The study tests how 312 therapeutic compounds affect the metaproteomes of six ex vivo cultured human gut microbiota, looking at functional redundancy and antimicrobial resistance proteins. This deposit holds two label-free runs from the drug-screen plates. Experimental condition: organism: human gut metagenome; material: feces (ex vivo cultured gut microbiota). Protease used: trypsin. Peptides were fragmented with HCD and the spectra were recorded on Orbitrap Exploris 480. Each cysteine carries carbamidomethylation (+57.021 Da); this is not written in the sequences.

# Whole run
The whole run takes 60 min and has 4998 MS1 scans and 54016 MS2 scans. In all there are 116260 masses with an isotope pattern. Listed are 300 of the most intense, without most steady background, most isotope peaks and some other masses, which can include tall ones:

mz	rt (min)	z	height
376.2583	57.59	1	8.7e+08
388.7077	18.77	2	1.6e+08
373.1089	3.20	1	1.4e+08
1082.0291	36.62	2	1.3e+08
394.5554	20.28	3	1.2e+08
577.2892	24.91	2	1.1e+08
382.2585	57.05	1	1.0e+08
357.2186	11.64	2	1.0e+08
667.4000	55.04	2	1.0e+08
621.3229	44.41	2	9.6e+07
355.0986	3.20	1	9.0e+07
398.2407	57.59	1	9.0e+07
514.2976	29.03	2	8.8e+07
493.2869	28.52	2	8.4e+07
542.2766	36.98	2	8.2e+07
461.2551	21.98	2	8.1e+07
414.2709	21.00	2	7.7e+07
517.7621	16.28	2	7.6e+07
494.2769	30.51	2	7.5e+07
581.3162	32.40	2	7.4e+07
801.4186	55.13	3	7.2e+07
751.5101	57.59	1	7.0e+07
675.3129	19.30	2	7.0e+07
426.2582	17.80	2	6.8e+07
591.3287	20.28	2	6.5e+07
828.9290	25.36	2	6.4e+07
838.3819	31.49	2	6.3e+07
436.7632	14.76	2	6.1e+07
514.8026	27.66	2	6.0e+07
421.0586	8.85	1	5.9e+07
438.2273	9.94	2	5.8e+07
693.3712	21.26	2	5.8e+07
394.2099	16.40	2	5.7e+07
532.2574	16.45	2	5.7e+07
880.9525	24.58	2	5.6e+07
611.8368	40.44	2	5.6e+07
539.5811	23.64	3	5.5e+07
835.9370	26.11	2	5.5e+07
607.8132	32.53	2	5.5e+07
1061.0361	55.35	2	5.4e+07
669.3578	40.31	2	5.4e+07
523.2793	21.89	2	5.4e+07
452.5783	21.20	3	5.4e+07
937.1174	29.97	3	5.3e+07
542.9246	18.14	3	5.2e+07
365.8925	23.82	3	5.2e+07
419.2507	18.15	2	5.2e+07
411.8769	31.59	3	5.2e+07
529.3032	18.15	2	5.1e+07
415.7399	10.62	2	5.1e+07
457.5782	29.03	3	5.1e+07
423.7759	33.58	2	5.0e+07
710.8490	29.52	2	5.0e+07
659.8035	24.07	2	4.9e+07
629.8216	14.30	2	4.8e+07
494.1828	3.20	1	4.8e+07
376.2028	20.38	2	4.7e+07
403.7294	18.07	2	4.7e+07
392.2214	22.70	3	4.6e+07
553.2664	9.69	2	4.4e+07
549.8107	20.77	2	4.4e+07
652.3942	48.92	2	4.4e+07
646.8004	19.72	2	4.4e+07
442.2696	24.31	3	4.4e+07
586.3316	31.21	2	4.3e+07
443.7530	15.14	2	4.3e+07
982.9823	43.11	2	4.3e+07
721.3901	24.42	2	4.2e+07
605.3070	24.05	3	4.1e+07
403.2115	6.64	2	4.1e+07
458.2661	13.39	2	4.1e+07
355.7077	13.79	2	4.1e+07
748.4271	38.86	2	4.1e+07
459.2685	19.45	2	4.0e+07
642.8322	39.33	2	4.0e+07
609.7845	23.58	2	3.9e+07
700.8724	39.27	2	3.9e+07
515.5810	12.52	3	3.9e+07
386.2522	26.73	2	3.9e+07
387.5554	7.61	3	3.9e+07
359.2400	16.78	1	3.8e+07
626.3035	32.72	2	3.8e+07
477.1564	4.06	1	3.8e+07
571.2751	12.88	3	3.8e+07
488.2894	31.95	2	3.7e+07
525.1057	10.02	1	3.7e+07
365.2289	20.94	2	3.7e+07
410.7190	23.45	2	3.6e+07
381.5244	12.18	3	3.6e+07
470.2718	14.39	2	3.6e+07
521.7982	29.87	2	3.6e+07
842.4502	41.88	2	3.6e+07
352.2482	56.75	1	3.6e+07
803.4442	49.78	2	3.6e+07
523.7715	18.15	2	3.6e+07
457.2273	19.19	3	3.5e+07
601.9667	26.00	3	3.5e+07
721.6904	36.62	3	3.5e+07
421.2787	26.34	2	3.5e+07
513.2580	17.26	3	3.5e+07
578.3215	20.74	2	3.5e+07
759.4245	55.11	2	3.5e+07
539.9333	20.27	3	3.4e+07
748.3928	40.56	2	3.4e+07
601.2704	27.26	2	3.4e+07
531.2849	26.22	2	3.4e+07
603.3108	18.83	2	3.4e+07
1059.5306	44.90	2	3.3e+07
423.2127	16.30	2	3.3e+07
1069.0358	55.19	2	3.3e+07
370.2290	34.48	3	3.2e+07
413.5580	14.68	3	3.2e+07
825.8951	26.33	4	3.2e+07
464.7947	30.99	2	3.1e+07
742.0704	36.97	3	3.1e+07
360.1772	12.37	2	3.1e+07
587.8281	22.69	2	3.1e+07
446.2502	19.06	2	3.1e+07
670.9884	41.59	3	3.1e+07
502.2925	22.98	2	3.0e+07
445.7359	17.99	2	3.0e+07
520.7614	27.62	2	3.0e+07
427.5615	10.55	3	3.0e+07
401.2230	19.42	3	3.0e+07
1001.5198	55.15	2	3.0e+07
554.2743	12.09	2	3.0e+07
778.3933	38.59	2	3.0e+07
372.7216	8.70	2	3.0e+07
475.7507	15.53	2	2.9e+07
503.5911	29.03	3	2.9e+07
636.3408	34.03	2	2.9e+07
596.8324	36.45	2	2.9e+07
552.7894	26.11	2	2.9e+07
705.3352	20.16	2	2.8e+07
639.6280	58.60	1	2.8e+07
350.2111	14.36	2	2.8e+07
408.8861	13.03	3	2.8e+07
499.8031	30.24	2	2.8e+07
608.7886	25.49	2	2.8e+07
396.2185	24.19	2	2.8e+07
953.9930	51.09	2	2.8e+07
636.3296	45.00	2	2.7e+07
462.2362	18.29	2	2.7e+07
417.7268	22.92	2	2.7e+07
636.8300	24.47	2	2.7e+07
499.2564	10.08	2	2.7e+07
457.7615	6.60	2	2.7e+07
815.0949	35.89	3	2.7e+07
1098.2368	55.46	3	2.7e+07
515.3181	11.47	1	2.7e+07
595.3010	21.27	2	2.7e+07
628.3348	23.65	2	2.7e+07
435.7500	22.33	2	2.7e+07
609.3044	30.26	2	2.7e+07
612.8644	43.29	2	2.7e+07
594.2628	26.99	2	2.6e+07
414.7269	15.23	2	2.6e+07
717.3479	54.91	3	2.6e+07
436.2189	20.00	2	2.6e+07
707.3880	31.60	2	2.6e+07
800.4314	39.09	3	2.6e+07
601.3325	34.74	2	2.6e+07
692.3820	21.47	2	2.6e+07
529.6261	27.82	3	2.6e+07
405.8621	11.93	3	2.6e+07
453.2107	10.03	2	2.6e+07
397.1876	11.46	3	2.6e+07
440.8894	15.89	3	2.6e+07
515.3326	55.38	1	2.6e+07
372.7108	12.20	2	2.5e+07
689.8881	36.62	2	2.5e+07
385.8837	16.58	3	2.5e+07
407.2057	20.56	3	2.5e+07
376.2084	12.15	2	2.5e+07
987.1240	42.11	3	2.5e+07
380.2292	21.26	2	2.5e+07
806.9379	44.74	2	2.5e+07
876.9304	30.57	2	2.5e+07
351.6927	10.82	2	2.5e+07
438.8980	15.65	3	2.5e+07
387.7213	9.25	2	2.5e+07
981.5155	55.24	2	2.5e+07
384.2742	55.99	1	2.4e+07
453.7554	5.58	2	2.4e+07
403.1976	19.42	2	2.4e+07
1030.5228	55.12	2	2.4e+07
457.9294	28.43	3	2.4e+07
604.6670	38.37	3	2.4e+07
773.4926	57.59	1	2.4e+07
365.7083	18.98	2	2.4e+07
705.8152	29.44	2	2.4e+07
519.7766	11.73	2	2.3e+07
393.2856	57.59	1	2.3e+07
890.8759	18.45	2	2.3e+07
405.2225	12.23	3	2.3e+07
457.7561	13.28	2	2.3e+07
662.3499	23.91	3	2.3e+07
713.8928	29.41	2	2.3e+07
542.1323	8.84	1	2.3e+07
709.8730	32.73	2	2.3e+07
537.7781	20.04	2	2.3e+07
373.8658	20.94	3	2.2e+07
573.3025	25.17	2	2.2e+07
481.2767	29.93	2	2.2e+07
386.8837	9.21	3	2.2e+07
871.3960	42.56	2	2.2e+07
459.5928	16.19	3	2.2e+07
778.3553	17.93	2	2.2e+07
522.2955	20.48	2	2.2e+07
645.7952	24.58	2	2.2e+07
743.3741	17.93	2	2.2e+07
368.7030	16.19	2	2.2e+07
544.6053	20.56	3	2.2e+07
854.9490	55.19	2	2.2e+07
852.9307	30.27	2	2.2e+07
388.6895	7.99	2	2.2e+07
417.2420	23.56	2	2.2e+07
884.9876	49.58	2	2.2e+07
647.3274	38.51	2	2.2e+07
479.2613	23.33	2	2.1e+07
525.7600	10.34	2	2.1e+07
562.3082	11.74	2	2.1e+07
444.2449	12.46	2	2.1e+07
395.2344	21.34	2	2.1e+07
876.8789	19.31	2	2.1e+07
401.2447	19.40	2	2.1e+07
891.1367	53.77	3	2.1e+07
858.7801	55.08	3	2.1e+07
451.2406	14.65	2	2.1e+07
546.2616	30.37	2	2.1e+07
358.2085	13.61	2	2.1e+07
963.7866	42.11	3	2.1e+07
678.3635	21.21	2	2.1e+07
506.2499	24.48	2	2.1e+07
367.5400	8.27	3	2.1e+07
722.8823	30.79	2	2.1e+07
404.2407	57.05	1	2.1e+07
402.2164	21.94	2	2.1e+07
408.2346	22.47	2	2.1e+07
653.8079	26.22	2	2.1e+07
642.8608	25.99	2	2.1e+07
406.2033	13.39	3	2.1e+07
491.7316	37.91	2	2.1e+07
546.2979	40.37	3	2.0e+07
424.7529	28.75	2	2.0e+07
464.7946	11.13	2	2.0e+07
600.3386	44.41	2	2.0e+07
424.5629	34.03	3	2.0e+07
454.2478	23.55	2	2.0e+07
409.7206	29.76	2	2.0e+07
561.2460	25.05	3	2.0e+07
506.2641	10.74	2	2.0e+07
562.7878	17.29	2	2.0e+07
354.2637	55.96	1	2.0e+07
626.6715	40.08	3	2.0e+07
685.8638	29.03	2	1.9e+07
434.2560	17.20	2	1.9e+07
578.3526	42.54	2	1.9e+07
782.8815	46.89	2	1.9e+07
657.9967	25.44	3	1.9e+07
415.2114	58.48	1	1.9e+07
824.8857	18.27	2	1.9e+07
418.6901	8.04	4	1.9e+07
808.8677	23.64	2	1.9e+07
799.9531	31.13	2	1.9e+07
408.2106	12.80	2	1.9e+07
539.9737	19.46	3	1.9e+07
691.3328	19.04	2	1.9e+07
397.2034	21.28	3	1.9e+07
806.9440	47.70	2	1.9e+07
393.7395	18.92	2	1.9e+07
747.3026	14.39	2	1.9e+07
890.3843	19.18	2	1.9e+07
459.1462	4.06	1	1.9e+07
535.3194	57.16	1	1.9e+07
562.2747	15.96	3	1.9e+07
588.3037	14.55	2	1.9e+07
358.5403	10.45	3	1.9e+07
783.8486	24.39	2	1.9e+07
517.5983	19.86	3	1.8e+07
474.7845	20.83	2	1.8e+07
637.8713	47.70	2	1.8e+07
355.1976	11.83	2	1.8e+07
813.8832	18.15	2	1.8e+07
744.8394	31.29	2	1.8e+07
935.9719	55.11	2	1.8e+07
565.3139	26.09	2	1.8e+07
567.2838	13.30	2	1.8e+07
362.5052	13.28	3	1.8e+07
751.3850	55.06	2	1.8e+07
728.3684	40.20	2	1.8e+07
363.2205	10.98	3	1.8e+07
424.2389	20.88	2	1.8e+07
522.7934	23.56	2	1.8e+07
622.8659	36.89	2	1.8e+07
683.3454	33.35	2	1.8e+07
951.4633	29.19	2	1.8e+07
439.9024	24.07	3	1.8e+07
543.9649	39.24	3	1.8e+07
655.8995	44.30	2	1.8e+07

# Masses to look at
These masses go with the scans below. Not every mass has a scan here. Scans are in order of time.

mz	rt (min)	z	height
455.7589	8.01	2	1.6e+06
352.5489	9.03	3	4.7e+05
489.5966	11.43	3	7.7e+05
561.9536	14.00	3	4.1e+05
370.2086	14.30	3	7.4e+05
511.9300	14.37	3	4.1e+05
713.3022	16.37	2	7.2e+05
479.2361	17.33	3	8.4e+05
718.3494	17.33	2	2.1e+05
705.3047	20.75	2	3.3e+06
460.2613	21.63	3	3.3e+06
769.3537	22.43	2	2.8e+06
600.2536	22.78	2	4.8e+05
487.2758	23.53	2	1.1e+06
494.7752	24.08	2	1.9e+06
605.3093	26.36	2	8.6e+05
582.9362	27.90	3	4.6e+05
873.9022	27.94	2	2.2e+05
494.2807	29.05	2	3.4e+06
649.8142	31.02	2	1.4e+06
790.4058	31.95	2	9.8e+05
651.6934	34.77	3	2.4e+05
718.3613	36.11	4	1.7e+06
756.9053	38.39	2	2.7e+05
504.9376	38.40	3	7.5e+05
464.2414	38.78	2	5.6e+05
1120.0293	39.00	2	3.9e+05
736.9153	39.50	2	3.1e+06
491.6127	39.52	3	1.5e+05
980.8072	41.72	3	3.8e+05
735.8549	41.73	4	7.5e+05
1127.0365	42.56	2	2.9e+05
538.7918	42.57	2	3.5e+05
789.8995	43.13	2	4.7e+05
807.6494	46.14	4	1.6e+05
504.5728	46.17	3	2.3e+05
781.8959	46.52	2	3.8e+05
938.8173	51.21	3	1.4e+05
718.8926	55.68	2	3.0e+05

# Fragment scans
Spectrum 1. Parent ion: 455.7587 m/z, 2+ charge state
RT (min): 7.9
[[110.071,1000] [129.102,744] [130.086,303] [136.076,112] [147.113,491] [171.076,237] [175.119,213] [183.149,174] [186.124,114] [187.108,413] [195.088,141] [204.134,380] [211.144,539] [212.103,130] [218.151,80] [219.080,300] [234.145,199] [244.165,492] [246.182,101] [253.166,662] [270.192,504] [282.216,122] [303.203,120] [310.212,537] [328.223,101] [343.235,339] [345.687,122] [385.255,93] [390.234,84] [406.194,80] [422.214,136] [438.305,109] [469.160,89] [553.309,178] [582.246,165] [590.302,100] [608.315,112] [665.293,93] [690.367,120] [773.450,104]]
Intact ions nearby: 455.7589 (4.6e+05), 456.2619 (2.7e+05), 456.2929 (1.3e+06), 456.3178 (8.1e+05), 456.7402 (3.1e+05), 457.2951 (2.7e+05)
Annotation: [(147.113, "y_1 +K"), (204.134, "y_2 +G"), (303.203, "y_3 +V"), (390.234, "y_4 +S"), (773.450, "y_8"), (195.088, "b_2 +HG"), (422.214, "b_4 +QV"), (608.315, "b_6 +VS"), (129.102, "y_1-H2O"), (130.086, "y_1-NH3"), (186.124, "y_2-H2O"), (187.108, "y_2-NH3"), (590.302, "b_6-H2O"), (110.071, "H immonium")]
Candidate sequences:
* HGQVVSVGK: high

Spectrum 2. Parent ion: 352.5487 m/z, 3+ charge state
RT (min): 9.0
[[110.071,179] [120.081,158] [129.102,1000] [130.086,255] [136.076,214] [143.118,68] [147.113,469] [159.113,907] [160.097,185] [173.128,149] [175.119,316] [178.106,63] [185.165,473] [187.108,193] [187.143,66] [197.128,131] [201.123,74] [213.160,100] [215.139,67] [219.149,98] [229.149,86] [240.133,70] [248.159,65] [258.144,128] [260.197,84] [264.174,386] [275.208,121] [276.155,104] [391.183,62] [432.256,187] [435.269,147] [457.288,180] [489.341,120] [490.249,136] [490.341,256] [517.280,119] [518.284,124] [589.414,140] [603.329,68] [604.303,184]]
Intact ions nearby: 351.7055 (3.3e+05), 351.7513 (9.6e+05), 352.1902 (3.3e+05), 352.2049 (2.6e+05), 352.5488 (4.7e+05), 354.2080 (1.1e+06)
Annotation: [(175.119, "y_1 +R"), (264.174, "y_4^2+ +PVR"), (435.269, "y_7^2+ +VKD"), (187.108, "b_2 +SV"), (432.256, "b_8-H2O^2+"), (159.113, "a_2")]
Candidate sequences:
* SVVKDPVRR: very low

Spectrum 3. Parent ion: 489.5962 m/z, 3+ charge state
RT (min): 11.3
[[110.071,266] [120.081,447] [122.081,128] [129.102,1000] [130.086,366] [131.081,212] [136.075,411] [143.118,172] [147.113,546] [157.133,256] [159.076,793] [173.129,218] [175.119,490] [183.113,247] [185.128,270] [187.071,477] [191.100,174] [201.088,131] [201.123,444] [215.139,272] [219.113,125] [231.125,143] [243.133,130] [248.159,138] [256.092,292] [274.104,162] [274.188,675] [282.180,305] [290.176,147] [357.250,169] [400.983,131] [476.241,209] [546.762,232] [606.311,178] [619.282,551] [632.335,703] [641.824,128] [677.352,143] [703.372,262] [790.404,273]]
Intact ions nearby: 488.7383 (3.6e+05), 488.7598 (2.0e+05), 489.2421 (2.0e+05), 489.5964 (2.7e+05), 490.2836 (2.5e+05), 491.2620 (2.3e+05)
Annotation: [(175.119, "y_1 +R"), (606.311, "y_11^2+"), (641.824, "y_12^2+ +A"), (677.352, "y_13^2+ +A"), (185.128, "b_2 +IA"), (157.133, "a_2"), (110.071, "H immonium")]
Candidate sequences:
* IAATDGDKAQHAIR: medium
* AFREDPEKHPLK: very low
Probable second peptide in the scan: DASAGVSDVR (2+), giving b_2 187.071, b_3 274.104, y_2 274.188, y_6 632.335, y_7 703.372, y_8 790.404

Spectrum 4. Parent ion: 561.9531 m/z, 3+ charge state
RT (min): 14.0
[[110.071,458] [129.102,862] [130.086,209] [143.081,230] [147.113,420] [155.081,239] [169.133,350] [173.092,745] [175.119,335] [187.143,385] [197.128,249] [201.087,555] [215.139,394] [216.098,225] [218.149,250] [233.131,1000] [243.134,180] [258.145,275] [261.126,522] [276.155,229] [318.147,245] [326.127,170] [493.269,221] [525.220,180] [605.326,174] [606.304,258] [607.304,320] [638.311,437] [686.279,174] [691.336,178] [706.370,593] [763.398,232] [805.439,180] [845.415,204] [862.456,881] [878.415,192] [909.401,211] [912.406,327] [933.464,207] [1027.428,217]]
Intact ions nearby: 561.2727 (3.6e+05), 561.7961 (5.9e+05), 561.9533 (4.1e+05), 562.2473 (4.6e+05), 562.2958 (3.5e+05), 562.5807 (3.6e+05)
Annotation: [(147.113, "y_1 +K"), (276.155, "y_2 +E"), (933.464, "y_10"), (326.127, "b_3 +MGH"), (525.220, "b_6 +AGA"), (638.311, "b_7 +I"), (129.102, "y_1-H2O"), (130.086, "y_1-NH3"), (258.145, "y_2-H2O"), (110.071, "H immonium")]
Candidate sequences:
* MGHAGAIIAGGKGTADEK: fairly high

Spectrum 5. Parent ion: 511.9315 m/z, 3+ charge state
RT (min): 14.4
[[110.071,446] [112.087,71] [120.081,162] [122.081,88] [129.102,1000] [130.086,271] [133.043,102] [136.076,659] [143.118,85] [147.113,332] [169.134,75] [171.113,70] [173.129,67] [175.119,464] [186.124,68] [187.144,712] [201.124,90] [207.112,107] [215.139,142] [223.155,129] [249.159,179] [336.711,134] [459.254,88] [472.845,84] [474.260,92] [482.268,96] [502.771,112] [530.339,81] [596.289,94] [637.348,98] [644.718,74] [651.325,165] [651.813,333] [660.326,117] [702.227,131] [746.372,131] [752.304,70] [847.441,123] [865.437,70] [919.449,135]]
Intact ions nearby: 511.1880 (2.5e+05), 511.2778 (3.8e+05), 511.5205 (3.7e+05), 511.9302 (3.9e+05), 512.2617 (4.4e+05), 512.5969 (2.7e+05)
Annotation: [(175.119, "y_1 +R"), (530.339, "y_4 +LNK"), (474.260, "y_7^2+ +CEK"), (596.289, "y_9^2+ +ED"), (660.326, "y_10^2+ +Q"), (215.139, "b_2 +TL"), (651.325, "y_10-H2O^2+"), (651.813, "y_10-NH3^2+"), (187.144, "a_2"), (112.087, "R-NH3 immonium"), (133.043, "C(cam) immonium")]
Candidate sequences:
* TLQEDCEKLNKR: fairly high

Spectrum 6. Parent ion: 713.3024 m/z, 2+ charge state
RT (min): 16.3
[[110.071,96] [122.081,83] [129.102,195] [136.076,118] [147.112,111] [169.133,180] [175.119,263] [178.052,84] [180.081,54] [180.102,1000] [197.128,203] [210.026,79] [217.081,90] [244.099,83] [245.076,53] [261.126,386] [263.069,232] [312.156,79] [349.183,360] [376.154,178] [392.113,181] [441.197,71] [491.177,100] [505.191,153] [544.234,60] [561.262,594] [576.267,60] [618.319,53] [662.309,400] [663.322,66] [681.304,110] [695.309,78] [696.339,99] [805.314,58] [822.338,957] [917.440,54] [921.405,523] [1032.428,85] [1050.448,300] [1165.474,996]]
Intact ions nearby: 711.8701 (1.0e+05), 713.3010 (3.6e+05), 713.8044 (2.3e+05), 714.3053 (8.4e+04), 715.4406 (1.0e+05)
Annotation: [(175.119, "y_1 +R"), (349.183, "y_3 +SS"), (561.262, "y_5 +PD"), (662.309, "y_6 +T"), (822.338, "y_7 +C"), (921.405, "y_8 +V"), (1050.448, "y_9 +E"), (1165.474, "y_10 +D"), (261.126, "b_2 +LM(ox)"), (376.154, "b_3 +D"), (505.191, "b_4 +E"), (544.234, "y_5-NH3"), (805.314, "y_7-NH3"), (1032.428, "y_9-H2O"), (197.128, "b_2-CH4SO"), (312.156, "b_3-CH4SO"), (441.197, "b_4-CH4SO"), (681.304, "parent-CH4SO^2+"), (217.081, "DE-CO internal"), (245.076, "DE internal"), (263.069, "M(ox)D internal"), (392.113, "M(ox)DE internal"), (491.177, "M(ox)DEV internal")]
Candidate sequences:
* LM(ox)DEVCTPDSSR: high

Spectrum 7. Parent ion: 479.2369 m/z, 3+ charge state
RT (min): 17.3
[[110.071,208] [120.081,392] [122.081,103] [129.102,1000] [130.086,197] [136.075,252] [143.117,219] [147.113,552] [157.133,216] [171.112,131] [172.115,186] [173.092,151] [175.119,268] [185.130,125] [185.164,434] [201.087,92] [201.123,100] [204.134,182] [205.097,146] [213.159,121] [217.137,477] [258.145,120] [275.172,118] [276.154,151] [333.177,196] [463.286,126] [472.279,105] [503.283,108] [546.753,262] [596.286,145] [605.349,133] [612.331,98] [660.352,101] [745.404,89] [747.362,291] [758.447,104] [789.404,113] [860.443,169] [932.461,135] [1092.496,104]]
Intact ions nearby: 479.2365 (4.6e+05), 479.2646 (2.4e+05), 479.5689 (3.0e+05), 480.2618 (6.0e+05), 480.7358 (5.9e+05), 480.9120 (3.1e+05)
Annotation: [(147.113, "y_1 +K"), (204.134, "y_2 +G"), (275.172, "y_3 +A"), (503.283, "y_5 +VE"), (932.461, "y_9"), (1092.496, "y_10 +C"), (546.753, "y_10^2+"), (596.286, "y_11^2+ +V"), (129.102, "y_1-H2O"), (130.086, "y_1-NH3"), (258.145, "y_3-NH3"), (217.137, "a_2")]
Candidate sequences:
* MLVCGDKEVEAGK: high

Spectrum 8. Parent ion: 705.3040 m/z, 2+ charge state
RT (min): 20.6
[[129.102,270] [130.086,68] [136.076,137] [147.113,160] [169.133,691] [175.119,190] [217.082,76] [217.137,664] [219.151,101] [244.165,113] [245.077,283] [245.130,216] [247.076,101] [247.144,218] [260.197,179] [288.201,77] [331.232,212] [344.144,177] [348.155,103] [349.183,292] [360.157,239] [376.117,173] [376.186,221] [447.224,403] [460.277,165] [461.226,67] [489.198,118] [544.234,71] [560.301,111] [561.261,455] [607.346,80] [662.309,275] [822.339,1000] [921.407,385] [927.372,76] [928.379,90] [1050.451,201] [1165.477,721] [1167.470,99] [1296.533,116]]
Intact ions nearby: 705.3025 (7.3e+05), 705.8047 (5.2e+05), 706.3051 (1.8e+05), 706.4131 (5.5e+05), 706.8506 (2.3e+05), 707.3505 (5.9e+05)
Relative to scan 6, this peptide measures about 16.00 Da lighter. The peaks in common include scan 6's y_1, y_3, y_5, y_6, y_7, y_8, y_9 and y_10. Moved by the same mass: that scan's b_2 to 245.130, b_3 to 360.157, b_4 to 489.198.
Annotation: [(175.119, "y_1 +R"), (349.183, "y_3 +SS"), (561.261, "y_5 +PD"), (662.309, "y_6 +T"), (822.339, "y_7 +C"), (921.407, "y_8 +V"), (1050.451, "y_9 +E"), (1165.477, "y_10 +D"), (245.130, "b_2 +LM"), (360.157, "b_3 +D"), (489.198, "b_4 +E"), (544.234, "y_5-NH3"), (928.379, "b_8-H2O"), (217.137, "a_2"), (217.082, "DE-CO internal"), (245.077, "DE internal"), (247.076, "MD internal"), (344.144, "DEV internal"), (376.117, "MDE internal")]
Candidate sequences:
* LMDEVCTPDSSR: high

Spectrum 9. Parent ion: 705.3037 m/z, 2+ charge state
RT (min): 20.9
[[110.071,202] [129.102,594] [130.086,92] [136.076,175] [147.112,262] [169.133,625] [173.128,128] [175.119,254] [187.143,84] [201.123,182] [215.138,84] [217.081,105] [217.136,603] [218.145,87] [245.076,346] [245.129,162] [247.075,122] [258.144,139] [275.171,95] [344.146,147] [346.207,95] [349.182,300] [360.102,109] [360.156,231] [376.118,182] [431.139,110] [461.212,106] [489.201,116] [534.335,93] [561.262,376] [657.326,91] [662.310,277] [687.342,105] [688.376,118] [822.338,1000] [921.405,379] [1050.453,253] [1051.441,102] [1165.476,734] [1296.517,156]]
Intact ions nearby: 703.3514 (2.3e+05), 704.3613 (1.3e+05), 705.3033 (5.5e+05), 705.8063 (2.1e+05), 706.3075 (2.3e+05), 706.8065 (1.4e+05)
Same precursor as scan 8 and at about the same time. Shared peaks include scan 8's y_1, y_3, y_5, y_6, y_7, y_8, y_9 and y_10.
Annotation: [(175.119, "y_1 +R"), (349.182, "y_3 +SS"), (561.262, "y_5 +PD"), (662.310, "y_6 +T"), (822.338, "y_7 +C"), (921.405, "y_8 +V"), (461.212, "y_8^2+"), (1050.453, "y_9 +E"), (1165.476, "y_10 +D"), (1296.517, "y_11 +M"), (245.129, "b_2 +LM"), (360.156, "b_3 +D"), (489.201, "b_4 +E"), (217.136, "a_2"), (217.081, "DE-CO internal"), (245.076, "DE internal"), (247.075, "MD internal"), (344.146, "DEV internal"), (376.118, "MDE internal")]
Candidate sequences:
* LMDEVCTPDSSR: high

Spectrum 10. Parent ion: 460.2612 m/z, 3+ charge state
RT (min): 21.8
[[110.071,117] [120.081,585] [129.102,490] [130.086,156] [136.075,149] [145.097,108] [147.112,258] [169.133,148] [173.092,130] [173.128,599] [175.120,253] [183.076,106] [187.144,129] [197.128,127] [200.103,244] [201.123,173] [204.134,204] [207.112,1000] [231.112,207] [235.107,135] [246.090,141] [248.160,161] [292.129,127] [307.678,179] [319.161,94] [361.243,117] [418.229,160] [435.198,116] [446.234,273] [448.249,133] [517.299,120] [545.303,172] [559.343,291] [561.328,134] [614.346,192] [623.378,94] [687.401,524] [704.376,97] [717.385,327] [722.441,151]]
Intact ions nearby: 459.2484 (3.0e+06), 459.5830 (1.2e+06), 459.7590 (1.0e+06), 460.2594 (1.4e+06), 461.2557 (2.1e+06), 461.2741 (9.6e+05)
Annotation: [(147.112, "y_1 +K"), (204.134, "y_2 +G"), (319.161, "y_3 +D"), (418.229, "y_4 +V"), (517.299, "y_5 +V"), (614.346, "y_6 +P"), (307.678, "y_6^2+"), (129.102, "y_1-H2O"), (130.086, "y_1-NH3"), (110.071, "H immonium")]
Candidate sequences:
* EKHISGLPVVDGK: high

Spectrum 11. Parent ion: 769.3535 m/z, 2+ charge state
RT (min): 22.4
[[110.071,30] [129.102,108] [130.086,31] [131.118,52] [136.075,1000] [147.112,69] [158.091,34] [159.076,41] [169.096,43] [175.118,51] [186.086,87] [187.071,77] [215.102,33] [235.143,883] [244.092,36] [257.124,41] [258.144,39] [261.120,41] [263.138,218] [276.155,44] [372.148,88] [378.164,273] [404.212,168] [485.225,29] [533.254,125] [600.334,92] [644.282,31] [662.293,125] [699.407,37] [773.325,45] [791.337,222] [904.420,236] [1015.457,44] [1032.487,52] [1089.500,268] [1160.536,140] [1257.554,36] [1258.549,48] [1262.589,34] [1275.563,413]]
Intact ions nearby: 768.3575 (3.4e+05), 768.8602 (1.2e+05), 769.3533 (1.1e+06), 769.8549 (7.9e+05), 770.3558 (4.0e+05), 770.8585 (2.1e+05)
Annotation: [(147.112, "y_1 +K"), (276.155, "y_2 +E"), (404.212, "y_4 +GA"), (533.254, "y_5 +E"), (662.293, "y_6 +E"), (791.337, "y_7 +E"), (904.420, "y_8 +I"), (1032.487, "y_9 +Q"), (1089.500, "y_10 +G"), (1160.536, "y_11 +A"), (1275.563, "y_12 +D"), (263.138, "b_2 +YV"), (378.164, "b_3 +D"), (129.102, "y_1-H2O"), (130.086, "y_1-NH3"), (258.144, "y_2-H2O"), (644.282, "y_6-H2O"), (773.325, "y_7-H2O"), (1015.457, "y_9-NH3"), (1257.554, "y_12-H2O"), (235.143, "a_2"), (158.091, "GQ-CO internal"), (159.076, "DA-CO internal"), (186.086, "GQ internal"), (187.071, "DA internal"), (215.102, "VD internal"), (244.092, "DAG internal"), (257.124, "AGQ internal"), (372.148, "DAGQ internal"), (136.075, "Y immonium"), (1258.549, "y_12-H2O isotope")]
Candidate sequences:
* YVDAGQIEEEGAEK: high

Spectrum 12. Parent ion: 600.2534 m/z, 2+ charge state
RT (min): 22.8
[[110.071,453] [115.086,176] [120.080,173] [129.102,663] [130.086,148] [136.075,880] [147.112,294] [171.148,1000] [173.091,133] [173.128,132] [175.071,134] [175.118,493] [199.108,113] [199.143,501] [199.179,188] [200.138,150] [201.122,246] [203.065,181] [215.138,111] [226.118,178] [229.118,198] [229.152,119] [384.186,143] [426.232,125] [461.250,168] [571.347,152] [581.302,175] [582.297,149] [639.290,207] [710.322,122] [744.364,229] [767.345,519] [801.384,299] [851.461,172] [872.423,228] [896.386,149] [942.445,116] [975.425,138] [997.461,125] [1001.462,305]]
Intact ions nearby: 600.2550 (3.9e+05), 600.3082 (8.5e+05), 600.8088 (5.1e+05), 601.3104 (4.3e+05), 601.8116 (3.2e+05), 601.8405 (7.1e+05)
Annotation: [(175.118, "y_1 +R"), (639.290, "y_5"), (710.322, "y_6 +A"), (767.345, "y_7 +G"), (896.386, "y_8 +E"), (203.065, "b_2 +SD"), (175.071, "a_2"), (120.080, "F immonium")]
Candidate sequences:
* SDTEGAGEMFR: high

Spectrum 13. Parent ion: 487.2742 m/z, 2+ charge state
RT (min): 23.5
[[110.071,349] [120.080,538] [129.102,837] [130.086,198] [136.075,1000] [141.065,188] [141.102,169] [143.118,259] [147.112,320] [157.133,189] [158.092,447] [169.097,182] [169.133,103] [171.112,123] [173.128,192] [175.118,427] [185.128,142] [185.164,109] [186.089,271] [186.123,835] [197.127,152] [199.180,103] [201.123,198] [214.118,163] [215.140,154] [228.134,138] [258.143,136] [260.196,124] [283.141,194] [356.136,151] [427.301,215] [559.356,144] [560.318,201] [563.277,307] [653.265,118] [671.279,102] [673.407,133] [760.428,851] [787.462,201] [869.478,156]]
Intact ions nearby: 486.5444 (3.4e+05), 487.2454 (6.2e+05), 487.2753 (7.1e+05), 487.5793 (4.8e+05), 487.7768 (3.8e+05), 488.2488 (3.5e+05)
Annotation: no assignments
Candidate sequences: none found

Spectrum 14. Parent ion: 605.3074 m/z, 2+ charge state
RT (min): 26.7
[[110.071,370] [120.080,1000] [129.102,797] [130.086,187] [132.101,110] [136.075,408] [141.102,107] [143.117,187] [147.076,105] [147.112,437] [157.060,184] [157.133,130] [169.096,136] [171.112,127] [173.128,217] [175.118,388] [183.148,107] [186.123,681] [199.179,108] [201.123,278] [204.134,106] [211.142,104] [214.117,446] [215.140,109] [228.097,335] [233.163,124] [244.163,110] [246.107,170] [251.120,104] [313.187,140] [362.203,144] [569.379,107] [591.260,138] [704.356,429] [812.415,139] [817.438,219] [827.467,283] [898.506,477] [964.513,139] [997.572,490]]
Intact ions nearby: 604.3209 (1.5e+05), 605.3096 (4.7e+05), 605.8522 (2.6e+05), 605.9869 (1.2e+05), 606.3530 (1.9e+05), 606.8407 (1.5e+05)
Annotation: [(147.112, "y_1 +K"), (362.203, "y_4 +SGA"), (704.356, "y_7 +LND"), (817.438, "y_8 +I"), (964.513, "y_9 +F"), (246.107, "b_3 +SSA"), (129.102, "y_1-H2O"), (130.086, "y_1-NH3"), (201.123, "y_2-NH3"), (157.060, "b_2-H2O"), (228.097, "b_3-H2O"), (147.076, "a_2"), (120.080, "F immonium")]
Candidate sequences:
* SSAFILNDSGAK: fairly high

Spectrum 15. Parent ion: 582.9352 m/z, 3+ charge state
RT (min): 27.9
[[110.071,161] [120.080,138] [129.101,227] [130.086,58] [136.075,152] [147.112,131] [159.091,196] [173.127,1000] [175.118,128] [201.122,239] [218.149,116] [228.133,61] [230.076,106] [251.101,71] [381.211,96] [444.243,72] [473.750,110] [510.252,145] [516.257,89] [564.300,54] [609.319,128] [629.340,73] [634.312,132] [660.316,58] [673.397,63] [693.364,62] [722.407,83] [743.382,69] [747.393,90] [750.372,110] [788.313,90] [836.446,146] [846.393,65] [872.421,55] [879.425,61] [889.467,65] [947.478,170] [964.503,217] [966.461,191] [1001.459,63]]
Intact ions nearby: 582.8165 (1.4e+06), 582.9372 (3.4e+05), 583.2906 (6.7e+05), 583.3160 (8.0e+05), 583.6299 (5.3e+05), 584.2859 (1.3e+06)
Annotation: [(147.112, "y_1 +K"), (218.149, "y_2 +A"), (444.243, "y_4 +PE"), (660.316, "y_6 +DT"), (846.393, "y_7 +W"), (788.313, "b_7"), (129.101, "y_1-H2O"), (130.086, "y_1-NH3"), (201.122, "y_2-NH3"), (110.071, "H immonium"), (136.075, "Y immonium"), (159.091, "W immonium")]
Candidate sequences:
* ATHYEEGIWDTPEAK: fairly high

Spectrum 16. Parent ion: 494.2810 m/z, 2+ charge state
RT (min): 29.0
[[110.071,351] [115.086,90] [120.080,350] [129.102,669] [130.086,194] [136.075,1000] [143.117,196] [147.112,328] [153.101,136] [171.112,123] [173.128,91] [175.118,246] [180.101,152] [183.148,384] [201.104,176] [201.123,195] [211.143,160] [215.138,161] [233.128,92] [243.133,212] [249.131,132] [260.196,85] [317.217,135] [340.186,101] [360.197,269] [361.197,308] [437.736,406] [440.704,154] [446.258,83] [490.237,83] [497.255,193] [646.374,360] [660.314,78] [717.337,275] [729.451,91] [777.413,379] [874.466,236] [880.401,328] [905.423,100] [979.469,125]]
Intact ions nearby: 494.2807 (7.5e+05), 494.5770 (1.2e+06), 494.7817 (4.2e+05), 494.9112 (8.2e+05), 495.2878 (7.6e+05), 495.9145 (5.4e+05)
Annotation: [(147.112, "y_1 +K"), (260.196, "y_2 +L"), (317.217, "y_3 +G"), (446.258, "y_4 +E"), (646.374, "y_6 +TV"), (777.413, "y_7 +M"), (874.466, "y_8 +P"), (437.736, "y_8^2+"), (211.143, "b_2 +IP"), (129.102, "y_1-H2O"), (130.086, "y_1-NH3"), (183.148, "a_2")]
Candidate sequences:
* IPMTVEGLK: high
Probable second peptide in the scan: YPLEVYGYHGAGR (3+), giving y_1 175.118, y_4 360.197, y_5 497.255, y_6 660.314, y_7 717.337, y_8 880.401, y_9 979.469

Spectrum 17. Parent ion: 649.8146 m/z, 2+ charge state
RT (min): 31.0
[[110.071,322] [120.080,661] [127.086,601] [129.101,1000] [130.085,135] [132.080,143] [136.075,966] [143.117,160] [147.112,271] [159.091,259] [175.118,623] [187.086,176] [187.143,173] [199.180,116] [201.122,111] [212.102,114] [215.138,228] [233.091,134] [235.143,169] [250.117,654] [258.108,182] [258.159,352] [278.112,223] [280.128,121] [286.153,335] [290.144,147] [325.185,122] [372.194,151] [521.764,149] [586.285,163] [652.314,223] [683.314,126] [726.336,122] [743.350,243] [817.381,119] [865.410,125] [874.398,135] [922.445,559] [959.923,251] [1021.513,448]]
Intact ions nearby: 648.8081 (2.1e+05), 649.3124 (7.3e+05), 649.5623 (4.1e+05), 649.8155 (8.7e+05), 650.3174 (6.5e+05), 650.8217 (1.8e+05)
Annotation: [(175.118, "y_1 +R"), (652.314, "y_4 +WYQ"), (922.445, "y_7 +GNV"), (1021.513, "y_8 +V"), (278.112, "b_2 +NY"), (250.117, "a_2"), (136.075, "Y immonium"), (159.091, "W immonium")]
Candidate sequences:
* NYVGNVWYQR: fairly high

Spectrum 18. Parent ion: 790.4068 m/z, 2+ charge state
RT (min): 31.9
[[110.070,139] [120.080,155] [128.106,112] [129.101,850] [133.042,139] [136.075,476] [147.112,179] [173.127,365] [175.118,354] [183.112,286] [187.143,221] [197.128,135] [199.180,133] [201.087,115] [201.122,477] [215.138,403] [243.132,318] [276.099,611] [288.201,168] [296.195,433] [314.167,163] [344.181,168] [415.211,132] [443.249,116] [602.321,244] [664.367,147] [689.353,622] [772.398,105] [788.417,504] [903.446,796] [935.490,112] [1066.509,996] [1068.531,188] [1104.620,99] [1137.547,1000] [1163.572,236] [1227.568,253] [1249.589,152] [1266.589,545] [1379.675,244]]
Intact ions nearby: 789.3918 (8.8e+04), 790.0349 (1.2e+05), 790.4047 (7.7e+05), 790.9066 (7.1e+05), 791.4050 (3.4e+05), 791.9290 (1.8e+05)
Annotation: [(175.118, "y_1 +R"), (288.201, "y_2 +I"), (602.321, "y_5 +GQE"), (689.353, "y_6 +S"), (788.417, "y_7 +V"), (903.446, "y_8 +D"), (1066.509, "y_9 +Y"), (1137.547, "y_10 +A"), (1266.589, "y_11 +E"), (1379.675, "y_12 +L"), (201.122, "b_2 +VT"), (443.249, "b_4 +LE"), (183.112, "b_2-H2O"), (296.195, "b_3-H2O"), (173.127, "a_2"), (187.143, "TL-CO internal"), (197.128, "TL-H2O internal"), (201.087, "EA internal"), (215.138, "TL internal"), (243.132, "LE internal"), (314.167, "LEA internal"), (344.181, "TLE internal"), (136.075, "Y immonium")]
Candidate sequences:
* VTLEAYDVSGQEIR: fairly high

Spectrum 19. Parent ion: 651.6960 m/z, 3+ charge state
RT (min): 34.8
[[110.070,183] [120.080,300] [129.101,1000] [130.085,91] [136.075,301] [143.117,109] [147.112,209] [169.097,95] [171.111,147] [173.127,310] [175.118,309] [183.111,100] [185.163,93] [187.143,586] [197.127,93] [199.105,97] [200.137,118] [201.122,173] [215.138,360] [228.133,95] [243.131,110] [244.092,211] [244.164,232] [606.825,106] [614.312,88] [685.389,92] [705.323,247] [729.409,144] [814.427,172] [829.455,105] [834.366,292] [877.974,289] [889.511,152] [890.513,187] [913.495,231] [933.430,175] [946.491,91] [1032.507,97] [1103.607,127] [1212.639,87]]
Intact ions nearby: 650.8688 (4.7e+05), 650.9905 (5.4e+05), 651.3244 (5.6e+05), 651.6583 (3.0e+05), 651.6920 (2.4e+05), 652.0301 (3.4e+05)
Annotation: [(147.112, "y_1 +K"), (244.164, "y_2 +P"), (685.389, "y_7"), (1212.639, "y_13"), (606.825, "y_13^2+"), (215.138, "b_2 +TL"), (129.101, "y_1-H2O"), (130.085, "y_1-NH3"), (197.127, "b_2-H2O"), (187.143, "a_2"), (228.133, "GVA internal")]
Candidate sequences:
* TLLNEGLN(deam)GVAGKVEAAAPK: medium

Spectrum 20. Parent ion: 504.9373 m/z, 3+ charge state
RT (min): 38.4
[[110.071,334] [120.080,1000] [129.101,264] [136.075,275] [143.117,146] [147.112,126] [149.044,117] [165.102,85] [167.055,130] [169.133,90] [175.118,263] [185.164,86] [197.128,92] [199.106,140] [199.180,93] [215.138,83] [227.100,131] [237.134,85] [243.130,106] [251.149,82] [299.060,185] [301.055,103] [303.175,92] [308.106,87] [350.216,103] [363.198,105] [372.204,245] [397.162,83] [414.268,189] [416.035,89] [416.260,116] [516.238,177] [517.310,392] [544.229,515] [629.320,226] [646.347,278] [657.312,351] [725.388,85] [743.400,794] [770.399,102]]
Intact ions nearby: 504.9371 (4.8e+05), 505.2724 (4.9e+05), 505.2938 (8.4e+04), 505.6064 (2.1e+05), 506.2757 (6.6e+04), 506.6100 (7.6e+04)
Annotation: [(175.118, "y_1 +R"), (303.175, "y_2 +Q"), (416.260, "y_3 +L"), (517.310, "y_4 +T"), (646.347, "y_5 +E"), (743.400, "y_6 +P"), (372.204, "y_6^2+"), (308.106, "b_2 +FC"), (544.229, "b_4 +VH"), (657.312, "b_5 +L"), (770.399, "b_6 +I"), (629.320, "y_5-NH3"), (725.388, "y_6-H2O"), (363.198, "y_6-H2O^2+"), (516.238, "a_4"), (197.128, "TL-H2O internal"), (199.106, "PE-CO internal"), (215.138, "TL internal"), (227.100, "PE internal"), (237.134, "VH internal"), (251.149, "HL internal"), (350.216, "VHL internal"), (397.162, "CVH internal"), (110.071, "H immonium"), (120.080, "F immonium")]
Candidate sequences:
* FCVHLIPETLQR: high

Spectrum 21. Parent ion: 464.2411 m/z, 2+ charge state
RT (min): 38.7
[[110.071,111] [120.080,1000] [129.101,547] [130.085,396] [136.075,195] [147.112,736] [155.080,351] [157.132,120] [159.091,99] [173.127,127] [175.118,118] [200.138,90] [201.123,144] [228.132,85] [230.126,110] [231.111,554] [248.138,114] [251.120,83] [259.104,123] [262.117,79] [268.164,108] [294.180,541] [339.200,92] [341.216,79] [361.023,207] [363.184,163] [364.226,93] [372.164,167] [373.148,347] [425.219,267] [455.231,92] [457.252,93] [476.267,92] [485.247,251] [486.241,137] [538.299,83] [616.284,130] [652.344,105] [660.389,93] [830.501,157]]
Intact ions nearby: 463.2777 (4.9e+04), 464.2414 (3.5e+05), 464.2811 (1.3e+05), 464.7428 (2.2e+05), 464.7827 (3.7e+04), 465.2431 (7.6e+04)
Annotation: no assignments
Candidate sequences: unidentified

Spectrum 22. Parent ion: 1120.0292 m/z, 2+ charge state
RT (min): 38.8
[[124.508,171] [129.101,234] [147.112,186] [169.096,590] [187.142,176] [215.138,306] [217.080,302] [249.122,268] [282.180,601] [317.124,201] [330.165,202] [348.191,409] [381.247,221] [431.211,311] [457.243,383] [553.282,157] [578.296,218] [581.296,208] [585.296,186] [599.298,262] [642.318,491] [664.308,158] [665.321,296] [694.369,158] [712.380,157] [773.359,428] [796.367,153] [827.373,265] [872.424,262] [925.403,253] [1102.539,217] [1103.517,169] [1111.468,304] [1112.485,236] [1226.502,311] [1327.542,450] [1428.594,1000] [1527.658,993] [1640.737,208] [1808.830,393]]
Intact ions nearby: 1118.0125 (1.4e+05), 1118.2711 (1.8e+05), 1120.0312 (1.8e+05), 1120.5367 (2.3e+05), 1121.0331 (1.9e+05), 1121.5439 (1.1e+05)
Annotation: [(147.112, "y_1 +K"), (578.296, "y_5"), (665.321, "y_6 +S"), (796.367, "y_7 +M"), (925.403, "y_8 +E"), (1111.468, "y_10 +AD"), (1226.502, "y_11 +D"), (1327.542, "y_12 +T"), (1428.594, "y_13 +T"), (1527.658, "y_14 +V"), (1640.737, "y_15 +I"), (1808.830, "y_17 +PA"), (215.138, "b_2 +LT"), (330.165, "b_3 +D"), (431.211, "b_4 +T"), (599.298, "b_6 +PA"), (712.380, "b_7 +I"), (129.101, "y_1-H2O"), (581.296, "b_6-H2O"), (694.369, "b_7-H2O"), (187.142, "a_2"), (169.096, "PA internal"), (217.080, "TD internal"), (282.180, "PAI internal"), (381.247, "PAIV internal")]
Candidate sequences:
* LTDTPAIVTTDADEMSTQMAK: high

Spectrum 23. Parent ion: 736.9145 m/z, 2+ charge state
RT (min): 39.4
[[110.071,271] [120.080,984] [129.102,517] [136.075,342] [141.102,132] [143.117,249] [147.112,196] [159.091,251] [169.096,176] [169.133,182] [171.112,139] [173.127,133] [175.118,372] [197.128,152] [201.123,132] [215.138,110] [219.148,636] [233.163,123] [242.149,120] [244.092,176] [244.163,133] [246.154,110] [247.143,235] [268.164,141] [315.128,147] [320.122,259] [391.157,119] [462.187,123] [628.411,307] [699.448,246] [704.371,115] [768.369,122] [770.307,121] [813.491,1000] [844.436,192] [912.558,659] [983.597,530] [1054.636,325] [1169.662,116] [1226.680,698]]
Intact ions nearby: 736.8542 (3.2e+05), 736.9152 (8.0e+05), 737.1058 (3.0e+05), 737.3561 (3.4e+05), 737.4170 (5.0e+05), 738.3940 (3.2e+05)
Annotation: [(175.118, "y_1 +R"), (628.411, "y_6"), (699.448, "y_7 +A"), (813.491, "y_8 +N"), (912.558, "y_9 +V"), (983.597, "y_10 +A"), (1054.636, "y_11 +A"), (1169.662, "y_12 +D"), (1226.680, "y_13 +G"), (247.143, "b_2 +VF"), (219.148, "a_2"), (143.117, "AV-CO internal"), (171.112, "AV internal"), (242.149, "AAV internal"), (244.092, "GDA internal"), (315.128, "GDAA internal"), (320.122, "FGD internal"), (391.157, "FGDA internal"), (120.080, "F immonium")]
Candidate sequences:
* VFGDAAVNAGGIIIR: high

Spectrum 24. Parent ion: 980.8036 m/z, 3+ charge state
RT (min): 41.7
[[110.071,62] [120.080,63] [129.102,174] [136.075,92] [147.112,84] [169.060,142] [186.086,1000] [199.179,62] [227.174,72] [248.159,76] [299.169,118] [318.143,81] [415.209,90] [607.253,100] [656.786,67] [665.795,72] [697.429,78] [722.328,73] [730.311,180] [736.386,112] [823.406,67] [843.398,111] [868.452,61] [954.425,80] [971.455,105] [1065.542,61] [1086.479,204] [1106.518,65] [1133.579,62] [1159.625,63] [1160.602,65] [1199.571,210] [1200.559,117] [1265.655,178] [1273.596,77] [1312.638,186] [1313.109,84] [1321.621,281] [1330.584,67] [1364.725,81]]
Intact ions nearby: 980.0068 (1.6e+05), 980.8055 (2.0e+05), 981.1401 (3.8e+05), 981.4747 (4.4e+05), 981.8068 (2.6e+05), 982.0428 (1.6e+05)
Annotation: [(147.112, "y_1 +K"), (415.209, "y_3 +HM"), (730.311, "y_6 +GEE"), (843.398, "y_7 +L"), (971.455, "y_8 +Q"), (1086.479, "y_9 +D"), (1199.571, "y_10 +L"), (1312.638, "y_11 +I"), (1321.621, "y_24^2+"), (186.086, "b_2 +AN"), (299.169, "b_3 +L"), (129.102, "y_1-H2O"), (954.425, "y_8-NH3"), (1313.109, "y_24-NH3^2+"), (169.060, "b_2-NH3"), (199.179, "IL-CO internal"), (227.174, "IL internal"), (318.143, "PGY internal"), (110.071, "H immonium"), (136.075, "Y immonium")]
Candidate sequences:
* ANLPGYLGNCHSSGTVILDQLGEEHMK: fairly high

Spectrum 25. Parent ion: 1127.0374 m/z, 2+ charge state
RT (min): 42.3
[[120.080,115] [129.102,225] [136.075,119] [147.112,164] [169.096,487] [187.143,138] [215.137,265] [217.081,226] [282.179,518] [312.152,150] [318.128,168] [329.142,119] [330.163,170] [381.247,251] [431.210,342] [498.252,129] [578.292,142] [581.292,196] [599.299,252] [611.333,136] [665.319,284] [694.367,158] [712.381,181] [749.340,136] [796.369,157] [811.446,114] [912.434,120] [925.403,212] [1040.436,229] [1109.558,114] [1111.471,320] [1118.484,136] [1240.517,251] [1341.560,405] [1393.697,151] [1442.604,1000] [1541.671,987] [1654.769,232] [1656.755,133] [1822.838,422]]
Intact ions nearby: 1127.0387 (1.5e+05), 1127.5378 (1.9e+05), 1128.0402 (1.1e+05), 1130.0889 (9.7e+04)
Annotation: no assignments
Candidate sequences: unknown

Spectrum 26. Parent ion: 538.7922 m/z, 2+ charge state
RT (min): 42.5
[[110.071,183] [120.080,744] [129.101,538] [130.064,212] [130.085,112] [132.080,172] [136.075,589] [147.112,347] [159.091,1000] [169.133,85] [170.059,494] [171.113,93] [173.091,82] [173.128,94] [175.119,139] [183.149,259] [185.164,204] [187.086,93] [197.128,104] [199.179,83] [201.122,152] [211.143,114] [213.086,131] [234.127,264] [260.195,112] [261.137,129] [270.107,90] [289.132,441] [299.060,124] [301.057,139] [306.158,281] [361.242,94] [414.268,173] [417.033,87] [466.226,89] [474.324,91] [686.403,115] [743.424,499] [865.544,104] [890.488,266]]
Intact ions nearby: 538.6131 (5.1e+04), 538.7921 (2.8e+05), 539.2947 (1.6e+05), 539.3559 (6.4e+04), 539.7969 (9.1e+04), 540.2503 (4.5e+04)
Annotation: [(147.112, "y_1 +K"), (260.195, "y_2 +I"), (361.242, "y_3 +T"), (474.324, "y_4 +L"), (686.403, "y_6 +PD"), (743.424, "y_7 +G"), (890.488, "y_8 +F"), (129.101, "y_1-H2O"), (130.085, "y_1-NH3"), (306.158, "a_2"), (213.086, "PD internal"), (270.107, "GPD internal"), (120.080, "F immonium"), (159.091, "W immonium")]
Candidate sequences:
* WFGPDLTIK: high

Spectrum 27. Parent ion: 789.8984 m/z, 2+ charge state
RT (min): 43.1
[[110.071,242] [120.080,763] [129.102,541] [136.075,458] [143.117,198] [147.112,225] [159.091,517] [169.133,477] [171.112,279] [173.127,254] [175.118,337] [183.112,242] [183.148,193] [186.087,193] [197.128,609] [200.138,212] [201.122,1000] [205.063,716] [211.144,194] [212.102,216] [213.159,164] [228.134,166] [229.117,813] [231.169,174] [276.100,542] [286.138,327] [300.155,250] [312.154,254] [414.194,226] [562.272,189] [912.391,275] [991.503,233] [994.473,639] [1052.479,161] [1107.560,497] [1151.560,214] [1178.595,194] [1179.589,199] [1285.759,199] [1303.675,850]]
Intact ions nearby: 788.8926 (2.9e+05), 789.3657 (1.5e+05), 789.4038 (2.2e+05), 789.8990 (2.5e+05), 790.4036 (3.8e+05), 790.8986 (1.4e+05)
Annotation: [(175.118, "y_1 +R"), (562.272, "y_5"), (994.473, "y_9"), (1107.560, "y_10 +I"), (1303.675, "y_12 +PV"), (205.063, "b_2 +M(ox)G"), (276.100, "b_3 +A"), (212.102, "b_3-CH4SO"), (228.134, "GGI internal"), (120.080, "F immonium")]
Candidate sequences:
* M(ox)GAPVIGFIDCGGIR: fairly high

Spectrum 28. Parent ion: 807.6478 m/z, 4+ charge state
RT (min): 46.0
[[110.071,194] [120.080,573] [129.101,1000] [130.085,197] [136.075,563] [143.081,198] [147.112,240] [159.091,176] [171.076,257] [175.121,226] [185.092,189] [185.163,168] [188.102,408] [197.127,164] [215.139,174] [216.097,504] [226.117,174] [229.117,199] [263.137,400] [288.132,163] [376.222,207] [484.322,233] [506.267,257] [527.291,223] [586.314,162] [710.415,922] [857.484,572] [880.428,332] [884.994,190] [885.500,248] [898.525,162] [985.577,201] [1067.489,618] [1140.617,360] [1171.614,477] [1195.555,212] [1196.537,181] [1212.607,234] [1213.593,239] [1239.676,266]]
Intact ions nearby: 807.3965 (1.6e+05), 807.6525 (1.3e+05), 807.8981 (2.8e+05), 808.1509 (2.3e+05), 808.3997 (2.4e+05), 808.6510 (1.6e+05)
Annotation: [(175.121, "y_1 +R"), (484.322, "y_4 +PVI"), (710.415, "y_6 +PE"), (857.484, "y_7 +F"), (985.577, "y_8 +K"), (884.994, "y_15^2+"), (1212.607, "y_20^2+"), (216.097, "b_2 +NT"), (188.102, "a_2"), (110.071, "H immonium"), (120.080, "F immonium"), (885.500, "y_15^2+ isotope")]
Candidate sequences:
* NTTTGDTLCDENHPIILESMKFPEPVIR: fairly high

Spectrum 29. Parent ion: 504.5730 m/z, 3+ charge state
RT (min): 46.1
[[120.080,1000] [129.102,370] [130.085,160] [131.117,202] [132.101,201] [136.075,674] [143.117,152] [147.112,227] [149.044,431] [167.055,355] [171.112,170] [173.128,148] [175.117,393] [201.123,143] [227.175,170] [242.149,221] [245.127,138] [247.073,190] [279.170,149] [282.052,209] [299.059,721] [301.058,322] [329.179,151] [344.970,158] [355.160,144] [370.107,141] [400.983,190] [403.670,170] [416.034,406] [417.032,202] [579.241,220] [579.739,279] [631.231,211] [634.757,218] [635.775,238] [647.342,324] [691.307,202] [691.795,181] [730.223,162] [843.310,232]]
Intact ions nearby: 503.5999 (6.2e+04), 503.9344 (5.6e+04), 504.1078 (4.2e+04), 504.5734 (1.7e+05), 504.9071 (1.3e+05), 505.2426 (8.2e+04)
Annotation: no assignments
Candidate sequences: not identified

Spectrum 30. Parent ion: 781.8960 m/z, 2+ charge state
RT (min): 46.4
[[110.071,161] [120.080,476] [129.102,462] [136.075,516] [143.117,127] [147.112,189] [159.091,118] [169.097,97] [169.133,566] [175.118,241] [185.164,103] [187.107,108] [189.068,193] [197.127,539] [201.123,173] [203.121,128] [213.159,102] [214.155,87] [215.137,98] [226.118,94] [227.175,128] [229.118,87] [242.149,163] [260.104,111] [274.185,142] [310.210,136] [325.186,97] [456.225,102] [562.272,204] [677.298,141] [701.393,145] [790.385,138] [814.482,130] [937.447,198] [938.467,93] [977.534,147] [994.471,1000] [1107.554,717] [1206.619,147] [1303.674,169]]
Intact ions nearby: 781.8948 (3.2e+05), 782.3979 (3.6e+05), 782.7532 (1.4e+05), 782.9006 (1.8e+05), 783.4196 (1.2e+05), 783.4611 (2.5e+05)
Relative to scan 27, this peptide measures about 16.00 Da lighter. Shared peaks include that scan's y_1, y_5, y_9, y_10 and y_12.
Annotation: [(175.118, "y_1 +R"), (562.272, "y_5"), (677.298, "y_6 +D"), (790.385, "y_7 +I"), (937.447, "y_8 +F"), (994.471, "y_9 +G"), (1107.554, "y_10 +I"), (1206.619, "y_11 +V"), (1303.674, "y_12 +P"), (189.068, "b_2 +MG"), (260.104, "b_3 +A"), (456.225, "b_5 +PV"), (169.097, "AP internal"), (169.133, "PV-CO internal"), (185.164, "VI-CO internal"), (197.127, "PV internal"), (201.123, "ID-CO internal"), (213.159, "VI internal"), (226.118, "GAP internal"), (229.118, "ID internal"), (310.210, "PVI internal"), (325.186, "GAPV internal"), (120.080, "F immonium")]
Candidate sequences:
* MGAPVIGFIDCGGIR: high

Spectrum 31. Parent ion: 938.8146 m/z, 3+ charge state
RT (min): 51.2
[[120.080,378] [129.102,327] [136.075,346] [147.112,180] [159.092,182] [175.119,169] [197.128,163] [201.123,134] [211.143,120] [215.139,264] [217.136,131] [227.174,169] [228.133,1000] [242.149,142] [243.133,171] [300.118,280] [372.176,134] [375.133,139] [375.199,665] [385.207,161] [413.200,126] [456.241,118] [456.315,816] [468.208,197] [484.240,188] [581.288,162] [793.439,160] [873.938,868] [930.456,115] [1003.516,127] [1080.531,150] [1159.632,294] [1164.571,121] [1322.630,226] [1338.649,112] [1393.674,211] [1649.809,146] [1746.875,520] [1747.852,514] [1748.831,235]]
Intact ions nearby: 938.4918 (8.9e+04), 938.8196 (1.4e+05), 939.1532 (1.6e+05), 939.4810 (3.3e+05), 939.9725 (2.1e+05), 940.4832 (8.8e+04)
Annotation: [(175.119, "y_1 +R"), (1649.809, "y_14"), (1746.875, "y_15 +P"), (873.938, "y_15^2+"), (228.133, "b_2 +VQ"), (375.199, "b_3 +F"), (300.118, "PSD internal"), (413.200, "PSDI internal"), (456.241, "EKPT internal"), (468.208, "PAPSD internal"), (581.288, "PAPSDI internal"), (120.080, "F immonium")]
Candidate sequences:
* VQFLPAPSDIPPVEGFDLDEKPTFR: low

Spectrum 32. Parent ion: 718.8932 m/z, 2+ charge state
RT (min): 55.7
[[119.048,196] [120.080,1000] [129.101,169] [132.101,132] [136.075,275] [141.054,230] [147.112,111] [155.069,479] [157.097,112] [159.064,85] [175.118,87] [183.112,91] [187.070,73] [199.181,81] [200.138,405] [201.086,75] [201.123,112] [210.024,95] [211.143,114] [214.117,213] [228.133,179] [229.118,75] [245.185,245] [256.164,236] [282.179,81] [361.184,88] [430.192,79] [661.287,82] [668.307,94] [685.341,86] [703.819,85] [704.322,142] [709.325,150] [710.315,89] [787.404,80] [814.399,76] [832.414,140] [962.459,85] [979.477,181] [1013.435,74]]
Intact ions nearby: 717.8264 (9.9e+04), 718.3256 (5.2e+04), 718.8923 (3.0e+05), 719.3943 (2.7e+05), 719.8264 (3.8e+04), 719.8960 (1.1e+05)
Annotation: [(132.101, "y_1 +L"), (245.185, "y_2 +L"), (157.097, "b_2 +VG"), (256.164, "b_3 +V"), (685.341, "b_7"), (832.414, "b_8 +F"), (979.477, "b_9 +F"), (814.399, "b_8-H2O"), (962.459, "b_9-NH3"), (129.101, "a_2"), (361.184, "FVN internal"), (430.192, "LSND internal"), (120.080, "F immonium")]
Candidate sequences:
* VGVLSNDFFVNLL: high

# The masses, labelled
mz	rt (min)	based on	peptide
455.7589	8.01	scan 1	HGQVVSVGK
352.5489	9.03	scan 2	SVVKDPVRR (only a guess)
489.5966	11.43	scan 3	IAATDGDKAQHAIR (uncertain)
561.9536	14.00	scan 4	MGHAGAIIAGGKGTADEK
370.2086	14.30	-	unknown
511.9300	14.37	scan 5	TLQEDCEKLNKR
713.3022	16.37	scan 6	LM(ox)DEVCTPDSSR
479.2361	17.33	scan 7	MLVCGDKEVEAGK
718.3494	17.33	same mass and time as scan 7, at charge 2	MLVCGDKEVEAGK
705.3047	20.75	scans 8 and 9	LMDEVCTPDSSR
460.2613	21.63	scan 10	EKHISGLPVVDGK
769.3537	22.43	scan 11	YVDAGQIEEEGAEK
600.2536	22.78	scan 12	SDTEGAGEMFR
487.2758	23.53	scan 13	unknown
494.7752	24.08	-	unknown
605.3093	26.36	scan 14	SSAFILNDSGAK
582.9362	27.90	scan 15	ATHYEEGIWDTPEAK
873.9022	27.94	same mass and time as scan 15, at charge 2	ATHYEEGIWDTPEAK
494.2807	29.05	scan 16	IPMTVEGLK
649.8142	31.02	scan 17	NYVGNVWYQR
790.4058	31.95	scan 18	VTLEAYDVSGQEIR
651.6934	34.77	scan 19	TLLNEGLN(deam)GVAGKVEAAAPK (uncertain)
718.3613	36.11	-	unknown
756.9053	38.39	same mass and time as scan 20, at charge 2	FCVHLIPETLQR
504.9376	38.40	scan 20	FCVHLIPETLQR
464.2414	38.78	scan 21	unknown
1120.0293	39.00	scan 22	LTDTPAIVTTDADEMSTQMAK
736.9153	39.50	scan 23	VFGDAAVNAGGIIIR
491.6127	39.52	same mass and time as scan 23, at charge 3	VFGDAAVNAGGIIIR
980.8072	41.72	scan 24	ANLPGYLGNCHSSGTVILDQLGEEHMK
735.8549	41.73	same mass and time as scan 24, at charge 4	ANLPGYLGNCHSSGTVILDQLGEEHMK
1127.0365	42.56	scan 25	unknown
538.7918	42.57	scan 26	WFGPDLTIK
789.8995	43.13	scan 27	M(ox)GAPVIGFIDCGGIR
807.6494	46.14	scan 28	NTTTGDTLCDENHPIILESMKFPEPVIR
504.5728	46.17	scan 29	unknown
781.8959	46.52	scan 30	MGAPVIGFIDCGGIR
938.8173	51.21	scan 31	VQFLPAPSDIPPVEGFDLDEKPTFR (uncertain)
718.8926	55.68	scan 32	VGVLSNDFFVNLL